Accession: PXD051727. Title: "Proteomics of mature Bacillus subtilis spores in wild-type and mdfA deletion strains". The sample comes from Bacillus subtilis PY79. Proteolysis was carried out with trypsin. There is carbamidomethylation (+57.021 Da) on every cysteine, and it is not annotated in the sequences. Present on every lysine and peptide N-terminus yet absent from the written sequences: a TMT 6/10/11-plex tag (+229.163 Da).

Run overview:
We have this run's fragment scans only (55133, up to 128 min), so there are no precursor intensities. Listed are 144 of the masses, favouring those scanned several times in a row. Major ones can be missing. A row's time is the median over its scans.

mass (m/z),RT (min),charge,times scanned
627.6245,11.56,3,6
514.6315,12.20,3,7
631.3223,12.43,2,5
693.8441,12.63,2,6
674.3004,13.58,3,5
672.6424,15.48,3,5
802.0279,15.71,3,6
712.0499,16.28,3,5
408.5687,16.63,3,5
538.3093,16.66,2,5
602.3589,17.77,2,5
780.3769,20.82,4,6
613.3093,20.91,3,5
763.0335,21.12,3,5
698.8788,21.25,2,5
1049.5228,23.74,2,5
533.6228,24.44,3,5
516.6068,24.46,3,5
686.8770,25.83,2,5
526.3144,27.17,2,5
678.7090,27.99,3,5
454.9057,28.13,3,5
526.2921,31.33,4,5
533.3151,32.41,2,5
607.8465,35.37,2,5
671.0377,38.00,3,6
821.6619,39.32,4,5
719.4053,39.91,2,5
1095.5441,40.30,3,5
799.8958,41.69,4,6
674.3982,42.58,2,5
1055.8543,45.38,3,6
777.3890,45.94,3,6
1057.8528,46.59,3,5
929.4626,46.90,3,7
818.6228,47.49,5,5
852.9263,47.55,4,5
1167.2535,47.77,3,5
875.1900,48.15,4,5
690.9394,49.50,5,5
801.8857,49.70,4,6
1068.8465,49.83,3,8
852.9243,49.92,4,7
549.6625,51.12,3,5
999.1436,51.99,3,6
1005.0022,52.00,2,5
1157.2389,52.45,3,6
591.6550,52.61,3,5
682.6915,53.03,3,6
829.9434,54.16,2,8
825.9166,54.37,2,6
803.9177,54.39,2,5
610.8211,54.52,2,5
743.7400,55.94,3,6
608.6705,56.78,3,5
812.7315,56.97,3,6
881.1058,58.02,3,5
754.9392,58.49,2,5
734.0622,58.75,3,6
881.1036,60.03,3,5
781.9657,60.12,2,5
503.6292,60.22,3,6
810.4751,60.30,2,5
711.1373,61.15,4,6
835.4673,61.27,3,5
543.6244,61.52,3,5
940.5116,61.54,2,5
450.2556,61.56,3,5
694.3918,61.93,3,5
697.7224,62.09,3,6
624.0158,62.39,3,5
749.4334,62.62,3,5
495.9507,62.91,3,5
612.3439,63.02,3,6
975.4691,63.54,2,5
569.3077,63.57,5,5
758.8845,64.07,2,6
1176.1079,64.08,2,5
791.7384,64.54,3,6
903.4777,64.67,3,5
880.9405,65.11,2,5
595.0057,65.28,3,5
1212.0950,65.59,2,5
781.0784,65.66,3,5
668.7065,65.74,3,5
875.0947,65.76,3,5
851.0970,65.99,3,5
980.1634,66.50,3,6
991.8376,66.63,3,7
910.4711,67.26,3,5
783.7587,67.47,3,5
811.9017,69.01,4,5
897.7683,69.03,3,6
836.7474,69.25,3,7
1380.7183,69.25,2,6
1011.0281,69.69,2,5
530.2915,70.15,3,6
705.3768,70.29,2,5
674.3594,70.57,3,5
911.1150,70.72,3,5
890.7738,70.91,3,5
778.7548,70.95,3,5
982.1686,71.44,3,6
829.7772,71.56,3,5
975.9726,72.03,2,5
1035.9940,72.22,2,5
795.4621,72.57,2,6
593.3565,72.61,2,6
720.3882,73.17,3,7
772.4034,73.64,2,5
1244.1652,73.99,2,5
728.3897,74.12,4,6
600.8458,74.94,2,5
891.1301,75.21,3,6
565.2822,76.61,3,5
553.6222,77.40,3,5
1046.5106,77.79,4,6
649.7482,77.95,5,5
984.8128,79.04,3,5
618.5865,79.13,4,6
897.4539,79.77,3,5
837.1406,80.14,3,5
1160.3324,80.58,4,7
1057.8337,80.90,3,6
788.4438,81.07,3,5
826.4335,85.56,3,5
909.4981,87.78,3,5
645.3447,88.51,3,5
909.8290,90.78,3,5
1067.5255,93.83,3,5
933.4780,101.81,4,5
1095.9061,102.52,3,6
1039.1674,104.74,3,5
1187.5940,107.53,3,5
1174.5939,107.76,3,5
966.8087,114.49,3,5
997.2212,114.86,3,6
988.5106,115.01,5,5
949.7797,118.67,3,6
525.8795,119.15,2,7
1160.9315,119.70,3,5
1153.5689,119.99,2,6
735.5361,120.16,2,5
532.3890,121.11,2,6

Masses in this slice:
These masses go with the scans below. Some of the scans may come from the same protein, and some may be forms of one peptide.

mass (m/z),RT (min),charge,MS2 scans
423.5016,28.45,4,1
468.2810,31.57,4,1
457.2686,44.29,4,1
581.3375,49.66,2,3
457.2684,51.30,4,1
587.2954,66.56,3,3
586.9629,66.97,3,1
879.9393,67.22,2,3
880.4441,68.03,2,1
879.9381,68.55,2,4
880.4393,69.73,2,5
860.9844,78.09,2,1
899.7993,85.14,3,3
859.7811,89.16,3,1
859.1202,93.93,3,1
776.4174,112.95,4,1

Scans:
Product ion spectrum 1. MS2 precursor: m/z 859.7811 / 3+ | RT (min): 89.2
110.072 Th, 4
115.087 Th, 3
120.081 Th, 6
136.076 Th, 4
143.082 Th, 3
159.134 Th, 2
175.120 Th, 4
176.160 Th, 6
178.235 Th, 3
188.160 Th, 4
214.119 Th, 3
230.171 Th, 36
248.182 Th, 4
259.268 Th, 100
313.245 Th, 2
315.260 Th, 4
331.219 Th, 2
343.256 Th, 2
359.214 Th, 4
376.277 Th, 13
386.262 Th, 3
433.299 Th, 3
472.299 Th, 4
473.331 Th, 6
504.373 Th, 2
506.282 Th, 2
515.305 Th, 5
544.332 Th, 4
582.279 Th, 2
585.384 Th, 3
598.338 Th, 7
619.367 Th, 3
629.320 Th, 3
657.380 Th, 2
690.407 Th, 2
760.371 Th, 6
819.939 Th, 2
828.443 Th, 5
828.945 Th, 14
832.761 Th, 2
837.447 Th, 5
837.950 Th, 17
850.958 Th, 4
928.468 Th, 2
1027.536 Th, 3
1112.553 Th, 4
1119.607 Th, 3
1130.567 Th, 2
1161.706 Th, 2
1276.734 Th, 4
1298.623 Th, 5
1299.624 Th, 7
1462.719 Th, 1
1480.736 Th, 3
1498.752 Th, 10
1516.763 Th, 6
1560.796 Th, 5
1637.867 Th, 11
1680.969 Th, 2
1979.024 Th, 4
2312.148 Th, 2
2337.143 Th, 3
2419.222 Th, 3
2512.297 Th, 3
Call: GLDAAFKDEQETVDFYLR as its M+2 isotope [low]
Peaks accounted for: 120.08 (imm(F)) | 136.08 (imm(Y)) | 175.12 (y1) | 230.17 (tag ion) | 515.31 (b3) | 598.34 (y4) | 657.38 (b5) | 1161.71 (b7) | 1276.73 (b8) | 1299.62 (y10)

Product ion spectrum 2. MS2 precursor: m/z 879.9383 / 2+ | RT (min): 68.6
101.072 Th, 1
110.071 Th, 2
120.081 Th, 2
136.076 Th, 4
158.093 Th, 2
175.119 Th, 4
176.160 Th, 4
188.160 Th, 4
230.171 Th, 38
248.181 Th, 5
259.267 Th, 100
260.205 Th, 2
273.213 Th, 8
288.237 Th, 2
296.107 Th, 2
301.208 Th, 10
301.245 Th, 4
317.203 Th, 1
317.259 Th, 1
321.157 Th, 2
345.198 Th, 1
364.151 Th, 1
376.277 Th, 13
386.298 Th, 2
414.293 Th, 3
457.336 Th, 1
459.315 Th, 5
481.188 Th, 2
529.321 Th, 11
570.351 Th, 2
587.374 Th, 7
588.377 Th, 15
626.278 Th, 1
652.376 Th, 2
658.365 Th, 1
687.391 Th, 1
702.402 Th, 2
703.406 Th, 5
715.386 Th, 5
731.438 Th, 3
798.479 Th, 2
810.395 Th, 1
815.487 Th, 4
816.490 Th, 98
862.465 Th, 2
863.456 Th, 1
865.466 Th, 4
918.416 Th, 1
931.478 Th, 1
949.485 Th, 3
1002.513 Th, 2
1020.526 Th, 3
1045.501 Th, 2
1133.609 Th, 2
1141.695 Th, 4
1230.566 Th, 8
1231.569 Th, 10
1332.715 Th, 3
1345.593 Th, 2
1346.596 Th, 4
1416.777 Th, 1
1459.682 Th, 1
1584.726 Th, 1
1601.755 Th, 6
Call: AIN[Deamidated]GEFSAIQCYR [very high]
Peaks accounted for: 101.07 (imm(Q)) | 120.08 (imm(F)) | 136.08 (imm(Y)) | 158.09 (y1-NH3) | 175.12 (y1) | 230.17 (tag ion) | 273.21 (a1) | 301.21 (b1) | 321.16 (y2-NH3) | 386.30 (a2) | 414.29 (b2) | 481.19 (y3-NH3) | 529.32 (b3) | 626.28 (y4) | 687.39 (a5) | 715.39 (b5) | 810.40 (y6) | 862.47 (b6) | 931.48 (b7-H2O) | 949.49 (b7) | 1002.51 (b8-H2O) | 1020.53 (b8) | 1133.61 (b9) | 1230.57 (y10) | 1231.57 (y10 isotope) | 1345.59 (y11)

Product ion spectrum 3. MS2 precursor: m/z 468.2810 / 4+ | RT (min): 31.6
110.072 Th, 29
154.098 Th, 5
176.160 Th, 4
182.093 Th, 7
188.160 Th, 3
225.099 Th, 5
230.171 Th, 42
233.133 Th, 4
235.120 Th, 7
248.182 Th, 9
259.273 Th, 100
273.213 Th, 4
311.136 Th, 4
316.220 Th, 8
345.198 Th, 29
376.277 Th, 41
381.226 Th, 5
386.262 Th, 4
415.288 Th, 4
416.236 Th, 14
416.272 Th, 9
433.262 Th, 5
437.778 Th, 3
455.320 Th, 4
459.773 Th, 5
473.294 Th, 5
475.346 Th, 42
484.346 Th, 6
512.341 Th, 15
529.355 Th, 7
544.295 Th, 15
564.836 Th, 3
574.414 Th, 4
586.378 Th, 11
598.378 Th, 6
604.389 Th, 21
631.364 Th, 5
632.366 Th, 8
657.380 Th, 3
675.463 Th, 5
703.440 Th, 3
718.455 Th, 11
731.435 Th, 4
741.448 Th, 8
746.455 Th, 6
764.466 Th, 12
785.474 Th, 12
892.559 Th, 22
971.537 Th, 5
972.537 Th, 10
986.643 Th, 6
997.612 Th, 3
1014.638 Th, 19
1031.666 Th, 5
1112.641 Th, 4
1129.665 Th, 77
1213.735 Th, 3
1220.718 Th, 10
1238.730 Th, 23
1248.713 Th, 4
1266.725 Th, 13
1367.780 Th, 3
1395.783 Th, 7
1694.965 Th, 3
Call: N[Deamidated]AQLKDHEVK [very high]
Peaks accounted for: 110.07 (imm(H)) | 230.17 (tag ion) | 345.20 (b1) | 376.28 (y1) | 416.24 (b2) | 473.29 (KD internal) | 475.35 (y2) | 544.30 (b3) | 586.38 (y3-H2O) | 604.39 (y3) | 657.38 (b4) | 741.45 (y4) | 986.64 (a5) | 997.61 (b5-NH3) | 1014.64 (b5) | 1112.64 (b6-NH3) | 1129.67 (b6) | 1213.74 (y6) | 1238.73 (a7) | 1248.71 (b7-H2O) | 1266.73 (b7)

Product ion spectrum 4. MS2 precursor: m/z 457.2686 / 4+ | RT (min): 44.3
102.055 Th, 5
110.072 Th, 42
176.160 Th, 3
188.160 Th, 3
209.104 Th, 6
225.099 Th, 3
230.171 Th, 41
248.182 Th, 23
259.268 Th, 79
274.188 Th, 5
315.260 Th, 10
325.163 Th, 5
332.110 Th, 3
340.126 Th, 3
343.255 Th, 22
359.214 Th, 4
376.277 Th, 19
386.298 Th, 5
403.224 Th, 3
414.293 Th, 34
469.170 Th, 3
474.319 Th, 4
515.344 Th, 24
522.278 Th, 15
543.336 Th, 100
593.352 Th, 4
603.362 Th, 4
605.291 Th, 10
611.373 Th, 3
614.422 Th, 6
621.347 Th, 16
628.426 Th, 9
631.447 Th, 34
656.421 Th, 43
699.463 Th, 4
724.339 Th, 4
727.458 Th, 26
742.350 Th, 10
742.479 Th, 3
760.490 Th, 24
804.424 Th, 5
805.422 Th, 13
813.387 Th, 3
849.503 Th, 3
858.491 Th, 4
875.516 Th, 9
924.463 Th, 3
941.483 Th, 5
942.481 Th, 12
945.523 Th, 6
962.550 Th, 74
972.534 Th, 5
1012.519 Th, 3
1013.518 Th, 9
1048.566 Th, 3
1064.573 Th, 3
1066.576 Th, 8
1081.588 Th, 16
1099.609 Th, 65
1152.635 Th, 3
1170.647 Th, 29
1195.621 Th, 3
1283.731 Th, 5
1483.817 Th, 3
Call: LAELAHSDEVRK [very high]
Peaks accounted for: 102.06 (imm(E)) | 110.07 (imm(H)) | 209.10 (AH internal) | 225.10 (HS internal) | 230.17 (tag ion) | 315.26 (a1) | 332.11 (SDE internal) | 340.13 (HSD internal) | 343.26 (b1) | 376.28 (y1) | 386.30 (a2) | 414.29 (b2) | 469.17 (HSDE internal) | 515.34 (a3) | 543.34 (b3) | 614.42 (y3-NH3) | 628.43 (a4) | 631.45 (y3) | 656.42 (b4) | 699.46 (a5) | 727.46 (b5) | 742.48 (y4-H2O) | 760.49 (y4) | 858.49 (y5-NH3) | 875.52 (y5) | 945.52 (y6-NH3) | 962.55 (y6) | 1048.57 (b8-H2O) | 1066.58 (b8) | 1099.61 (y7) | 1152.64 (y8-H2O) | 1170.65 (y8) | 1195.62 (b9) | 1283.73 (y9) | 1483.82 (y11)

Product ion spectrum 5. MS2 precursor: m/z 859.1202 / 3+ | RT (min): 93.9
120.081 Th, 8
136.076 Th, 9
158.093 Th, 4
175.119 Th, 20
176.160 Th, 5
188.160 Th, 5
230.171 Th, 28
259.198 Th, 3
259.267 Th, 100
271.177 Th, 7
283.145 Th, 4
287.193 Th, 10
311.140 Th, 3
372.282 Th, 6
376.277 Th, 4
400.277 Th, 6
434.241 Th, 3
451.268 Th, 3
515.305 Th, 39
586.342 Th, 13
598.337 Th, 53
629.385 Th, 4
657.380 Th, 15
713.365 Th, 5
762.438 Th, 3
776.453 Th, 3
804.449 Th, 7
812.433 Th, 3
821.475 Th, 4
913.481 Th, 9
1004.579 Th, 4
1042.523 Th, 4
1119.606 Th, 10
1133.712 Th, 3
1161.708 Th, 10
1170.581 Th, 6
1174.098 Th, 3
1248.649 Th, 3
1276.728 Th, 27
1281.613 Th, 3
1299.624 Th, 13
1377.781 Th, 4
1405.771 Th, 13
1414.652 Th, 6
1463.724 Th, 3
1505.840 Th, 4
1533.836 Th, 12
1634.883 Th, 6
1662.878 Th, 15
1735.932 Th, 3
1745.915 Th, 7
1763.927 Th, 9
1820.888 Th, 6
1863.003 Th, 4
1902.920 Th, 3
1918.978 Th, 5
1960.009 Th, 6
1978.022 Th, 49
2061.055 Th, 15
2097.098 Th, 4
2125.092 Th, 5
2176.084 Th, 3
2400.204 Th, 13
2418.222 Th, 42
Call: GLDAAFKDEQETVDFYLR [very high]
Peaks accounted for: 120.08 (imm(F)) | 136.08 (imm(Y)) | 158.09 (y1-NH3) | 175.12 (y1) | 230.17 (tag ion) | 259.20 (a1) | 271.18 (y2-NH3) | 283.15 (FY-CO internal) | 287.19 (b1) | 311.14 (FY internal) | 372.28 (a2) | 400.28 (b2) | 434.24 (y3-NH3) | 451.27 (y3) | 515.31 (b3) | 586.34 (b4) | 598.34 (y4) | 629.39 (a5) | 657.38 (b5) | 713.37 (y5) | 776.45 (a6) | 804.45 (b6) | 812.43 (y6) | 913.48 (y7) | 1042.52 (y8) | 1133.71 (a7) | 1161.71 (b7) | 1170.58 (y9) | 1276.73 (b8) | 1281.61 (y10-H2O) | 1299.62 (y10) | 1377.78 (a9) | 1405.77 (b9) | 1414.65 (y11) | 1505.84 (a10) | 1533.84 (b10) | 1634.88 (a11) | 1662.88 (b11) | 1735.93 (a12) | 1745.92 (b12-H2O) | 1763.93 (b12) | 1863.00 (b13) | 1918.98 (y13) | 1960.01 (b14-H2O) | 1978.02 (b14) | 2061.06 (y15) | 2097.10 (a15) | 2125.09 (b15) | 2176.08 (y16)

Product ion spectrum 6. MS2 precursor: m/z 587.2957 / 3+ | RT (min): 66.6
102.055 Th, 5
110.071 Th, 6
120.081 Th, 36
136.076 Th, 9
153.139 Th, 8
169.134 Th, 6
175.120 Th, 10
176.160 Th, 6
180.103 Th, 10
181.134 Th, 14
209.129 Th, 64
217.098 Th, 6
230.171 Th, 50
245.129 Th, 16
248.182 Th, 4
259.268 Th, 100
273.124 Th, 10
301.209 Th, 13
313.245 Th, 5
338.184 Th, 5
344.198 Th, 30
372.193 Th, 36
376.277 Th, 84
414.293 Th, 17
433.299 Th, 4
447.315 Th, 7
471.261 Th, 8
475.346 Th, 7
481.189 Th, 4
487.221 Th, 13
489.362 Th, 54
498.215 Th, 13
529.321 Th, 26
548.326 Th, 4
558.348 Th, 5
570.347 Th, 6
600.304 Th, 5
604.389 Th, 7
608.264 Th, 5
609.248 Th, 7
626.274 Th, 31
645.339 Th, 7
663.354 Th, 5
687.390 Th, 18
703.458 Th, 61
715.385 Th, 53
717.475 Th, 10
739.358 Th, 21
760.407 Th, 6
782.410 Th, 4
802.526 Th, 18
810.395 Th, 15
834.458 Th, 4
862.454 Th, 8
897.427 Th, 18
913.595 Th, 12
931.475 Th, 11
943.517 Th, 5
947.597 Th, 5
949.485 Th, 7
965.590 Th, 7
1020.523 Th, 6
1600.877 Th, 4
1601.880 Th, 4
Call: AIN[Deamidated]GEFSAIQCYR as its M+1 isotope [high]
Peaks accounted for: 102.06 (imm(E)) | 120.08 (imm(F)) | 136.08 (imm(Y)) | 175.12 (y1) | 230.17 (tag ion) | 301.21 (b1) | 338.18 (y2) | 414.29 (b2) | 481.19 (y3-NH3) | 498.22 (y3) | 529.32 (b3) | 608.26 (y4-H2O) | 609.25 (y4-NH3) | 626.27 (y4) | 687.39 (a5) | 715.39 (b5) | 739.36 (y5) | 810.40 (y6) | 834.46 (a6) | 862.45 (b6) | 897.43 (y7) | 931.48 (b7-H2O) | 949.49 (b7) | 1020.52 (b8)

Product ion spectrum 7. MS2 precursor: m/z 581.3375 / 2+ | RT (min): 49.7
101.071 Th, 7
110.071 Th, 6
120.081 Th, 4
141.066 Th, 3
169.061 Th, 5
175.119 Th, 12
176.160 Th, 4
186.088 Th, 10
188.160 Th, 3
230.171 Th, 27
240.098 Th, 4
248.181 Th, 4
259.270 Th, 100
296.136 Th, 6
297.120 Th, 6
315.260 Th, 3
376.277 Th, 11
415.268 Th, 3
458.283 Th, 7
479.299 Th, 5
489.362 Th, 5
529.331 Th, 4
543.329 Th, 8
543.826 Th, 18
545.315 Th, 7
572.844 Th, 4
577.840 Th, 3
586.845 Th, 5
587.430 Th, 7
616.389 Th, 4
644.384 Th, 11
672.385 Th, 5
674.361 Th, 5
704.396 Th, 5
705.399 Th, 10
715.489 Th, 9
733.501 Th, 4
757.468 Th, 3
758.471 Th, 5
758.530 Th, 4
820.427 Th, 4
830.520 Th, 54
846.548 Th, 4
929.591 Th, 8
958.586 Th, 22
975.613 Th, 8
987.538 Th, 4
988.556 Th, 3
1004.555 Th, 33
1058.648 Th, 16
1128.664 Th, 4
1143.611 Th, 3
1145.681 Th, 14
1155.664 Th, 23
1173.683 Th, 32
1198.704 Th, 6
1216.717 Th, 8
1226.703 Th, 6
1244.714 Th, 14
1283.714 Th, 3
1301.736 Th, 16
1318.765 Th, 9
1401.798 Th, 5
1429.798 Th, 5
Call: LDSVITER [high]
Peaks accounted for: 175.12 (y1) | 230.17 (tag ion) | 315.26 (a1) | 458.28 (b2) | 545.32 (b3) | 616.39 (a4) | 644.38 (b4) | 704.40 (y6) | 757.47 (b5)

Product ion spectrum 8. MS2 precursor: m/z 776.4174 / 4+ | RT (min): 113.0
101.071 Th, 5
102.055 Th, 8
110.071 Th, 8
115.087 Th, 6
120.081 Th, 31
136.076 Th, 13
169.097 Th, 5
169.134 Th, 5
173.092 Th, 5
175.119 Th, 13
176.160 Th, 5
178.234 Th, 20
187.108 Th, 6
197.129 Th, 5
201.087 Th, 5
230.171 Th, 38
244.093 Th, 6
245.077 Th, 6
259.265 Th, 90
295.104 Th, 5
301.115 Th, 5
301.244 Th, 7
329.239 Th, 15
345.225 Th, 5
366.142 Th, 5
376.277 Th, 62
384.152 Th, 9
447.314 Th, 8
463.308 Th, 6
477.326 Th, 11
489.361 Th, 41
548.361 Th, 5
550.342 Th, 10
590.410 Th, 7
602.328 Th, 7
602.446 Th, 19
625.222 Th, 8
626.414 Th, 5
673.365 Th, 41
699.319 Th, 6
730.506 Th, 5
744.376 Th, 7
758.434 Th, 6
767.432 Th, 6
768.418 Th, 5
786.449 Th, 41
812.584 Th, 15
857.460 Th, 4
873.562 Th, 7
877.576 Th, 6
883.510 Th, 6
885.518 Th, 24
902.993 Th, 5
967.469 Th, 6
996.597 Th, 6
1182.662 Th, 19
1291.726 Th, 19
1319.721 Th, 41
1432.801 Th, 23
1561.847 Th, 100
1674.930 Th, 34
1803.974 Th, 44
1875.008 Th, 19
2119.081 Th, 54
Call: VPTVQEIADHLEIEAEDVVLAQEAVR [very high]
Peaks accounted for: 101.07 (imm(Q)) | 102.06 (imm(E)) | 110.07 (imm(H)) | 173.09 (EA-CO internal) | 175.12 (y1) | 201.09 (EA internal) | 230.17 (tag ion) | 245.08 (ED internal) | 301.24 (a1) | 329.24 (b1) | 345.23 (y3) | 602.33 (y5) | 626.41 (b4) | 673.37 (y6) | 786.45 (y7) | 883.51 (b6) | 885.52 (y8) | 996.60 (b7) | 1182.66 (b9) | 1291.73 (a10) | 1319.72 (b10) | 1432.80 (b11) | 1561.85 (b12) | 1674.93 (b13) | 1803.97 (b14) | 1875.01 (b15) | 2119.08 (b17)

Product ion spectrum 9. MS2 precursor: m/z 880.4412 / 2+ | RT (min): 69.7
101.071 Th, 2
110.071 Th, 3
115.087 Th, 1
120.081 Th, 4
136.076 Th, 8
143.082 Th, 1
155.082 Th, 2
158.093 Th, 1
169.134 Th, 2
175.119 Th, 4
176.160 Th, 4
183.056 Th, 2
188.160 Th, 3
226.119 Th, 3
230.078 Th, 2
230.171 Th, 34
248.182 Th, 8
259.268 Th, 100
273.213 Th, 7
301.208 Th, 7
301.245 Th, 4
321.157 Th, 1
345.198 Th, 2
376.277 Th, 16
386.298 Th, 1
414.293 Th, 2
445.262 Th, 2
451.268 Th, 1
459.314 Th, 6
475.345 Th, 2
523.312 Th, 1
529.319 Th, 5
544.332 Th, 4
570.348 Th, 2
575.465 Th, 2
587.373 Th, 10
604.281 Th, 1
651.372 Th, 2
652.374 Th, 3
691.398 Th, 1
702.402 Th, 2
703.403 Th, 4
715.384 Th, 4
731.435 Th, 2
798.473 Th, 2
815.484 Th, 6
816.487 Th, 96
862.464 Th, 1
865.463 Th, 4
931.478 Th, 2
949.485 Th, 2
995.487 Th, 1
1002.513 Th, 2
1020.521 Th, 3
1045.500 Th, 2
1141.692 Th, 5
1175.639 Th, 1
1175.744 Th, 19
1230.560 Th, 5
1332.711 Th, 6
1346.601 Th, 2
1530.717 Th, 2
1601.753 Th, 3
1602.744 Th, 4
Call: AIN[Deamidated]GEFSAIQCYR as its M+1 isotope [very low]
Peaks accounted for: 101.07 (imm(Q)) | 120.08 (imm(F)) | 136.08 (imm(Y)) | 158.09 (y1-NH3) | 175.12 (y1) | 230.17 (tag ion) | 273.21 (a1) | 301.21 (b1) | 321.16 (y2-NH3) | 386.30 (a2) | 414.29 (b2) | 529.32 (b3) | 715.38 (b5) | 931.48 (b7-H2O) | 949.49 (b7) | 1002.51 (b8-H2O) | 1020.52 (b8) | 1230.56 (y10)

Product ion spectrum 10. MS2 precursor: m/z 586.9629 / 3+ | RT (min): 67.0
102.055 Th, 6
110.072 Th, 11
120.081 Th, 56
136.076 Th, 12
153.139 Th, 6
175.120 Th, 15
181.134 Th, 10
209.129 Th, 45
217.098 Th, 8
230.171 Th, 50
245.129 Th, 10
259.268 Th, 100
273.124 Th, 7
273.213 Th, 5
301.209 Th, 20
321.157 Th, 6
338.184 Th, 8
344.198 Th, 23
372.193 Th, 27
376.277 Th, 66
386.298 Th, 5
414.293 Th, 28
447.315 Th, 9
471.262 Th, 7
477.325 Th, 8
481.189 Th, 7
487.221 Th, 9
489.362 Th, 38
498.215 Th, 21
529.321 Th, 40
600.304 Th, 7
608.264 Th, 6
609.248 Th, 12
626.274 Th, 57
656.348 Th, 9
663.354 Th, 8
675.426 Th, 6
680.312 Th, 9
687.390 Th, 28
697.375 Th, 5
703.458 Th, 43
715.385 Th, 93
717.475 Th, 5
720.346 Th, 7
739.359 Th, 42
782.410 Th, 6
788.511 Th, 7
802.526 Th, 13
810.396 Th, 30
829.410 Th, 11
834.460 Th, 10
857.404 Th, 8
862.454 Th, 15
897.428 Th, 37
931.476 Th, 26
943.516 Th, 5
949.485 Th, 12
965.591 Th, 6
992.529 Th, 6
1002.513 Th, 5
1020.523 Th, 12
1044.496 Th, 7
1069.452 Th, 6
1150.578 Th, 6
Same neutral mass as scan 2, at another charge, but 2 min earlier. Recurring here: that scan's b3, b5, b6, b7, b8, y1, y4 and y6.
Call: AIN[Deamidated]GEFSAIQCYR [very high]
Peaks accounted for: 102.06 (imm(E)) | 120.08 (imm(F)) | 136.08 (imm(Y)) | 175.12 (y1) | 230.17 (tag ion) | 273.21 (a1) | 301.21 (b1) | 321.16 (y2-NH3) | 338.18 (y2) | 386.30 (a2) | 414.29 (b2) | 481.19 (y3-NH3) | 498.22 (y3) | 529.32 (b3) | 608.26 (y4-H2O) | 609.25 (y4-NH3) | 626.27 (y4) | 687.39 (a5) | 697.38 (b5-H2O) | 715.39 (b5) | 739.36 (y5) | 810.40 (y6) | 834.46 (a6) | 862.45 (b6) | 897.43 (y7) | 931.48 (b7-H2O) | 949.49 (b7) | 992.53 (a8) | 1002.51 (b8-H2O) | 1020.52 (b8) | 1044.50 (y8)

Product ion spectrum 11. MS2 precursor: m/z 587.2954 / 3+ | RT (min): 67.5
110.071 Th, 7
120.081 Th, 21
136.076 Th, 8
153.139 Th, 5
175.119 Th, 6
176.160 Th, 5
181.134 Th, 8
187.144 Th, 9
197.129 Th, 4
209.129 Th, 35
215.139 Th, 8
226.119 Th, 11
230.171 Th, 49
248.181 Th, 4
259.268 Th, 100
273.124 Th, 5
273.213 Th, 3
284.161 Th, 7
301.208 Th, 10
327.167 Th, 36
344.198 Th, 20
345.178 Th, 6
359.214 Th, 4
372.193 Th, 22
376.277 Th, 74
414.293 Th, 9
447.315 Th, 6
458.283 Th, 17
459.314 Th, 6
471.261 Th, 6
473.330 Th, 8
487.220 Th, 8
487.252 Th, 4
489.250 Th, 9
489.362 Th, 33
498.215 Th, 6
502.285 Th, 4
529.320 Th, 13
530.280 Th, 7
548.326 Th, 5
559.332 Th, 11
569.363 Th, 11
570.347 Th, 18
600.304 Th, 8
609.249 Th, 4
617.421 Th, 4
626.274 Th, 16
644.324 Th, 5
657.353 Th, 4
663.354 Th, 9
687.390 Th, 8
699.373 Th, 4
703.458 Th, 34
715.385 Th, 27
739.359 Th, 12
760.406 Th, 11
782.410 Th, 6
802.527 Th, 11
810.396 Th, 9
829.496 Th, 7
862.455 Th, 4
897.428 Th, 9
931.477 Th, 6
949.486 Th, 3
Call: AIN[Deamidated]GEFSAIQCYR as its M+1 isotope [high]
Peaks accounted for: 120.08 (imm(F)) | 136.08 (imm(Y)) | 175.12 (y1) | 230.17 (tag ion) | 273.21 (a1) | 301.21 (b1) | 414.29 (b2) | 498.22 (y3) | 529.32 (b3) | 609.25 (y4-NH3) | 626.27 (y4) | 687.39 (a5) | 715.39 (b5) | 739.36 (y5) | 810.40 (y6) | 862.46 (b6) | 897.43 (y7) | 931.48 (b7-H2O) | 949.49 (b7)

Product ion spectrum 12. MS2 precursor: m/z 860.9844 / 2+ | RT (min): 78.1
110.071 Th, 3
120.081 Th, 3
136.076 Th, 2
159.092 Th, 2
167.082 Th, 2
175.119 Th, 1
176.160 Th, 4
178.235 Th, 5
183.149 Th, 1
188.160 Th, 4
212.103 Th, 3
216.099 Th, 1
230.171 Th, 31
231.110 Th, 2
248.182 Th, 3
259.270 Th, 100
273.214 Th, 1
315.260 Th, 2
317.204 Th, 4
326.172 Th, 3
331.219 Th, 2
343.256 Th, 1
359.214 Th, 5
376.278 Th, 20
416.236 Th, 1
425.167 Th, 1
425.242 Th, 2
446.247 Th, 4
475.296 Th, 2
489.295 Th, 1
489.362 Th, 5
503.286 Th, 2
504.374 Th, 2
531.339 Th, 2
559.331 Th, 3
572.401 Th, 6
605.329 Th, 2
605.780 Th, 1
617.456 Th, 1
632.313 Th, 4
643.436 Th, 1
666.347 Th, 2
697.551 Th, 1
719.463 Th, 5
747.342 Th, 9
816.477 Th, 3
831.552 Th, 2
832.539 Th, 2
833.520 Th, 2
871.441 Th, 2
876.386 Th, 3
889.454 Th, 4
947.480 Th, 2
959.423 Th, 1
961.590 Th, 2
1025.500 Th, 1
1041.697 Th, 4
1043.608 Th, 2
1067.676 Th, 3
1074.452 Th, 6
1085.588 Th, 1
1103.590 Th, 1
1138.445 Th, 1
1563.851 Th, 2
Call: ESLSNELTELK [high]
Peaks accounted for: 230.17 (tag ion) | 331.22 (a1) | 359.21 (b1) | 376.28 (y1) | 446.25 (b2) | 489.36 (y2) | 531.34 (a3) | 559.33 (b3) | 832.54 (y5) | 871.44 (b6-H2O) | 889.45 (b6) | 961.59 (y6) | 1103.59 (b8)

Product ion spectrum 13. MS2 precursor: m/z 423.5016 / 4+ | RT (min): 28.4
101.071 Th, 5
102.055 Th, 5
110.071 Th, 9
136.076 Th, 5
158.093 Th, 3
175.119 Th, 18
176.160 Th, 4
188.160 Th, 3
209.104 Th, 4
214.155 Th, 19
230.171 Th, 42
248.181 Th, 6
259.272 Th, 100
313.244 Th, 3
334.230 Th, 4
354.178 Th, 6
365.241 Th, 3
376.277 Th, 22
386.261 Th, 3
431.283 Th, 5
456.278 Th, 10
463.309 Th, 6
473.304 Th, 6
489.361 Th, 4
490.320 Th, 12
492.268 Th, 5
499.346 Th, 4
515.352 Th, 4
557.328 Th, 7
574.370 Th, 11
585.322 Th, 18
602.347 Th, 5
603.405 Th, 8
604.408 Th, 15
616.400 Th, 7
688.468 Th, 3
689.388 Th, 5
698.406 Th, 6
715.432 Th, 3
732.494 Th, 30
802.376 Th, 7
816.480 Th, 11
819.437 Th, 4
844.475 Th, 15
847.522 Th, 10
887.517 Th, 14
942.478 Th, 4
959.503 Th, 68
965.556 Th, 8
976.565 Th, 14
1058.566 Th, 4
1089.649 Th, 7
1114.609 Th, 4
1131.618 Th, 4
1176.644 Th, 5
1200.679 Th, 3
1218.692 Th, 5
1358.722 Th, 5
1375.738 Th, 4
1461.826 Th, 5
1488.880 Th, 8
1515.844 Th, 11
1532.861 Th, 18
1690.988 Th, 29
Call: SRELEDVTKR [very high]
Peaks accounted for: 102.06 (imm(E)) | 158.09 (y1-NH3) | 175.12 (y1) | 230.17 (tag ion) | 456.28 (b2-NH3) | 473.30 (b2) | 515.35 (y2-NH3) | 585.32 (b3-NH3) | 602.35 (b3) | 616.40 (y3-NH3) | 698.41 (b4-NH3) | 715.43 (b4) | 732.49 (y4) | 816.48 (a5) | 844.48 (b5) | 847.52 (y5) | 942.48 (b6-NH3) | 959.50 (b6) | 976.57 (y6) | 1058.57 (b7) | 1089.65 (y7) | 1200.68 (y8-H2O) | 1218.69 (y8) | 1690.99 (parent)

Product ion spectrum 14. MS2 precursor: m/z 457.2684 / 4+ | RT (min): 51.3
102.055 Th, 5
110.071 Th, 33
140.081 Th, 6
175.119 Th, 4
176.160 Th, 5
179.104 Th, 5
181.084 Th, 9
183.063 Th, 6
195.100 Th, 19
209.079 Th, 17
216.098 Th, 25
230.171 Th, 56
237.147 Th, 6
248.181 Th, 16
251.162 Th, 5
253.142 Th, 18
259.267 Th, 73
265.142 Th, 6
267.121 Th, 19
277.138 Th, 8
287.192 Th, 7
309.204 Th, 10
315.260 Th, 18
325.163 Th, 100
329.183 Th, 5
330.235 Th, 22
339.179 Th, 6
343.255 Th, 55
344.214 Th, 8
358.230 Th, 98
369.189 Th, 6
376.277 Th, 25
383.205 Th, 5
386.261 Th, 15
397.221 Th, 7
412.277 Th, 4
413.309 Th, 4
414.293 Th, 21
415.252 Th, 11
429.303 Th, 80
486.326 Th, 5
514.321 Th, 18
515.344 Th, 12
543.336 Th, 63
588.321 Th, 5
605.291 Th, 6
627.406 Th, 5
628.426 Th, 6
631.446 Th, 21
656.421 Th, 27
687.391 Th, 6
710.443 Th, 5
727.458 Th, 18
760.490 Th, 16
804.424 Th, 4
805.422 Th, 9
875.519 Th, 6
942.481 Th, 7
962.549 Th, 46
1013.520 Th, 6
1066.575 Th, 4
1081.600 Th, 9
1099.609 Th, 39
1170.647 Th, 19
The same precursor as scan 4, but 7 min later. The peaks in common include that scan's b8, y1, y3, y4, y5, y6, y7 and y8.
Call: LAELAHSDEVRK [very high]
Peaks accounted for: 102.06 (imm(E)) | 110.07 (imm(H)) | 230.17 (tag ion) | 315.26 (a1) | 343.26 (b1) | 376.28 (y1) | 414.29 (b2) | 515.34 (a3) | 543.34 (b3) | 628.43 (a4) | 631.45 (y3) | 656.42 (b4) | 727.46 (b5) | 760.49 (y4) | 875.52 (y5) | 962.55 (y6) | 1066.58 (b8) | 1081.60 (y7-H2O) | 1099.61 (y7) | 1170.65 (y8)

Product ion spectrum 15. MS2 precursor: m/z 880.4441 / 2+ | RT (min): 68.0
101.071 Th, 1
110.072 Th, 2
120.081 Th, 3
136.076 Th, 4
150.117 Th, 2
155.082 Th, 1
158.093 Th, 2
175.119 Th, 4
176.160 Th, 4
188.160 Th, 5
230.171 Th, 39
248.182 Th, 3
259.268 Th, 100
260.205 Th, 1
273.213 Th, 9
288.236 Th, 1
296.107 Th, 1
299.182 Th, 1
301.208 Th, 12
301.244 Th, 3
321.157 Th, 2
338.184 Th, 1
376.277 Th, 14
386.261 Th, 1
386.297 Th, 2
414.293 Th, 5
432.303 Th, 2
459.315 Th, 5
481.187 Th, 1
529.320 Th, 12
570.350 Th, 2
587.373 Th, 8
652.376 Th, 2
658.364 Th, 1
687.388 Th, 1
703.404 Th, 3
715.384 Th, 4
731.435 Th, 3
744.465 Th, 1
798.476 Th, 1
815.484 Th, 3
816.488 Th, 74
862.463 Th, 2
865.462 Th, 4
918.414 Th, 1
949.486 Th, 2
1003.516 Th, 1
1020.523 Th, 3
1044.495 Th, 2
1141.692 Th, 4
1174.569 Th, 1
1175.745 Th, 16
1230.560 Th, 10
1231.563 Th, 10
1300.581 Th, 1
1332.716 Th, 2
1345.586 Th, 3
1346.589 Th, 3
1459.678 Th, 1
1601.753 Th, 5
Call: AIN[Deamidated]GEFSAIQCYR as its M+1 isotope [moderate]
Peaks accounted for: 101.07 (imm(Q)) | 120.08 (imm(F)) | 136.08 (imm(Y)) | 158.09 (y1-NH3) | 175.12 (y1) | 230.17 (tag ion) | 273.21 (a1) | 301.21 (b1) | 321.16 (y2-NH3) | 338.18 (y2) | 386.30 (a2) | 414.29 (b2) | 481.19 (y3-NH3) | 529.32 (b3) | 687.39 (a5) | 715.38 (b5) | 949.49 (b7) | 1020.52 (b8) | 1044.50 (y8) | 1230.56 (y10) | 1231.56 (y10 isotope) | 1345.59 (y11) | 1346.59 (y11 isotope)

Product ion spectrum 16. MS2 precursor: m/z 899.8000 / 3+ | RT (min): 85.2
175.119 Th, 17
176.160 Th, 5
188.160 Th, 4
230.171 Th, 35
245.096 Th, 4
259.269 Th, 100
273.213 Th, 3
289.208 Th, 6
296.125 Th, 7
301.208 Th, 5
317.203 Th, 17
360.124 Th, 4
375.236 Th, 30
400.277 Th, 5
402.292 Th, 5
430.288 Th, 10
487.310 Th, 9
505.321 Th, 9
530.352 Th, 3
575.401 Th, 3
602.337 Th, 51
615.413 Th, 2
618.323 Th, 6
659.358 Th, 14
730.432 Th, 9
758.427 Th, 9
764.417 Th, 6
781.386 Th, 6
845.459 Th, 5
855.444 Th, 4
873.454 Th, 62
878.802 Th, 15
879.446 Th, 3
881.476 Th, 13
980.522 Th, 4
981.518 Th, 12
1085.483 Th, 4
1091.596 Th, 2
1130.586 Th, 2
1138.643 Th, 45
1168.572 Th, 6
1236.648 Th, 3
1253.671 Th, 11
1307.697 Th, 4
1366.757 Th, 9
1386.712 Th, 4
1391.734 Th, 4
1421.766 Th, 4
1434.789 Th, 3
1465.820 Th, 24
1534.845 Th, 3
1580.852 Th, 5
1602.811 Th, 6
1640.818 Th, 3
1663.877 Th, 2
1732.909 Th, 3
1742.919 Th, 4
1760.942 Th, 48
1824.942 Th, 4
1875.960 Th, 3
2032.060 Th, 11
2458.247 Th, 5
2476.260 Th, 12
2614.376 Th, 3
Call: no reliable match

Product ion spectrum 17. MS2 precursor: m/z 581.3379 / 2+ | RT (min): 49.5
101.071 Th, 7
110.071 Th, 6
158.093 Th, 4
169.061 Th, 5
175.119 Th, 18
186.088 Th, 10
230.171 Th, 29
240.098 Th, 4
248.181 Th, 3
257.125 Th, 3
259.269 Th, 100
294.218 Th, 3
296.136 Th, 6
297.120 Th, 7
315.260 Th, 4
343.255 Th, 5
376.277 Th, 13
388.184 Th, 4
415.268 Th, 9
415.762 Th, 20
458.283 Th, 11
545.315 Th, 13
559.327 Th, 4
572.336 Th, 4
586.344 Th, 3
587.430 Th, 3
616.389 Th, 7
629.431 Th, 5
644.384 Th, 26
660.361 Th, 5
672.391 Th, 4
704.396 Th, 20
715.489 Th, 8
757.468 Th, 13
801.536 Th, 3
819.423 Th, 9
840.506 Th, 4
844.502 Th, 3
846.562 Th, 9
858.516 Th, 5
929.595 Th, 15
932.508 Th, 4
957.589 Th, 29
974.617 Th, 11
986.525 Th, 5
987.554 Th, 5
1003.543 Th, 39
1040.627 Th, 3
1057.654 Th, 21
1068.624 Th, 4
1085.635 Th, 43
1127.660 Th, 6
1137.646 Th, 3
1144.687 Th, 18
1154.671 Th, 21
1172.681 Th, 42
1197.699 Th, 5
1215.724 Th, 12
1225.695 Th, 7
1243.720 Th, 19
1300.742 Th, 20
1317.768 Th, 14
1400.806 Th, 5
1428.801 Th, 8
The same precursor as scan 7 and at about the same time. Shared peaks include that scan's b2, b3, b4, b5, y1 and y6.
Call: LDSVITER [very high]
Peaks accounted for: 158.09 (y1-NH3) | 175.12 (y1) | 230.17 (tag ion) | 315.26 (a1) | 343.26 (b1) | 388.18 (y3-NH3) | 458.28 (b2) | 545.32 (b3) | 572.34 (parent-H2O 2+) | 616.39 (a4) | 644.38 (b4) | 704.40 (y6) | 757.47 (b5) | 819.42 (y7) | 840.51 (b6-H2O) | 858.52 (b6) | 987.55 (b7)

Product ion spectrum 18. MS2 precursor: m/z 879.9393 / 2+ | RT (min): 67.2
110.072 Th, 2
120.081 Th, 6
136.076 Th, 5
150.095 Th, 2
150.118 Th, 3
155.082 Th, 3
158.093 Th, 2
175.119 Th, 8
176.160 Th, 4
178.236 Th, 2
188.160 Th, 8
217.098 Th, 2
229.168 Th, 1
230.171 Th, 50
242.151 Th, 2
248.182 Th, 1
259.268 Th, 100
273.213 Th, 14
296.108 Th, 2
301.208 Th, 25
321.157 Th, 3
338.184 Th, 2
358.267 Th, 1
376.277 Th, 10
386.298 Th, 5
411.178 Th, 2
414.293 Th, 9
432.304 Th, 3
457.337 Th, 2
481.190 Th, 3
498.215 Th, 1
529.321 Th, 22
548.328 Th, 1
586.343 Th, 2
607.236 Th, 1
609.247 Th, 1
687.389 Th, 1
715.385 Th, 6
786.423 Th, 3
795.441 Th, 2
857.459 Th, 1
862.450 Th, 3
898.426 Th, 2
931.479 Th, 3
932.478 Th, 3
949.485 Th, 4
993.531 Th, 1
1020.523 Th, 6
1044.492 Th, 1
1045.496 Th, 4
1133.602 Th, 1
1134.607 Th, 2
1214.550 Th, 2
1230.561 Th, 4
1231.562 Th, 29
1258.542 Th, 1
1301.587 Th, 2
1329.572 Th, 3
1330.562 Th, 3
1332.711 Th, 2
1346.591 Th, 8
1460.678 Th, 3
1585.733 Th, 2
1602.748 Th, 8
The same precursor as scan 2. Shared peaks include scan 2's b3, b5, b6, b7, b8, b9, y1 and y10.
Call: AIN[Deamidated]GEFSAIQCYR [very high]
Peaks accounted for: 120.08 (imm(F)) | 136.08 (imm(Y)) | 158.09 (y1-NH3) | 175.12 (y1) | 230.17 (tag ion) | 273.21 (a1) | 301.21 (b1) | 321.16 (y2-NH3) | 338.18 (y2) | 386.30 (a2) | 414.29 (b2) | 481.19 (y3-NH3) | 498.22 (y3) | 529.32 (b3) | 586.34 (b4) | 609.25 (y4-NH3) | 687.39 (a5) | 715.39 (b5) | 862.45 (b6) | 931.48 (b7-H2O) | 932.48 (b7-H2O isotope) | 949.49 (b7) | 1020.52 (b8) | 1044.49 (y8) | 1133.60 (b9) | 1134.61 (b9 isotope) | 1230.56 (y10)

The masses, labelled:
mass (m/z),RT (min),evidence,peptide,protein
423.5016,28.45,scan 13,SRELEDVTKR,smc
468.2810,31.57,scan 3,N[Deamidated]AQLKDHEVK,sigF
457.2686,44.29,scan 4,LAELAHSDEVRK,yhjR
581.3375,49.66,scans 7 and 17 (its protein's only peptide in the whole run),LDSVITER,yhzB (rests on one peptide)
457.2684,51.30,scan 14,LAELAHSDEVRK,yhjR
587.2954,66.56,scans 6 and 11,AIN[Deamidated]GEFSAIQCYR as its M+1 isotope,yhjR
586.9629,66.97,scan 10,AIN[Deamidated]GEFSAIQCYR,yhjR
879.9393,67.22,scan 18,AIN[Deamidated]GEFSAIQCYR,yhjR
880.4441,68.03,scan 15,AIN[Deamidated]GEFSAIQCYR as its M+1 isotope (uncertain),"yhjR, if the peptide is right"
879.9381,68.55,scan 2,AIN[Deamidated]GEFSAIQCYR,yhjR
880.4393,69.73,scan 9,AIN[Deamidated]GEFSAIQCYR as its M+1 isotope (only a guess),"yhjR, if the peptide is right"
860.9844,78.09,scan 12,ESLSNELTELK,smc
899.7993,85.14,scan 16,not assigned,-
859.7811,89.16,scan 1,GLDAAFKDEQETVDFYLR as its M+2 isotope (uncertain),"yhjR, if the peptide is right"
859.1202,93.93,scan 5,GLDAAFKDEQETVDFYLR,yhjR
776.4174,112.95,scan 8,VPTVQEIADHLEIEAEDVVLAQEAVR,sigF

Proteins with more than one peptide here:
- Scans 2, 4, 5, 6, 10, 11, 14 and 18: 3 peptides of Uncharacterized protein YhjR (yhjR, O07572). These scans cover residues 25-37, 39-50 and 93-110 of its 145 residues. Scans 1, 9 and 15 may belong here too.
- Scans 3 and 8: 2 peptides of RNA polymerase sigma-F factor (sigF, P07860). These scans cover residues 11-20 and 134-159 of its 255 residues.
- Scans 12 and 13: 2 peptides of Chromosome partition protein Smc (smc, P51834). These scans cover residues 676-685 and 806-816 of its 1186 residues.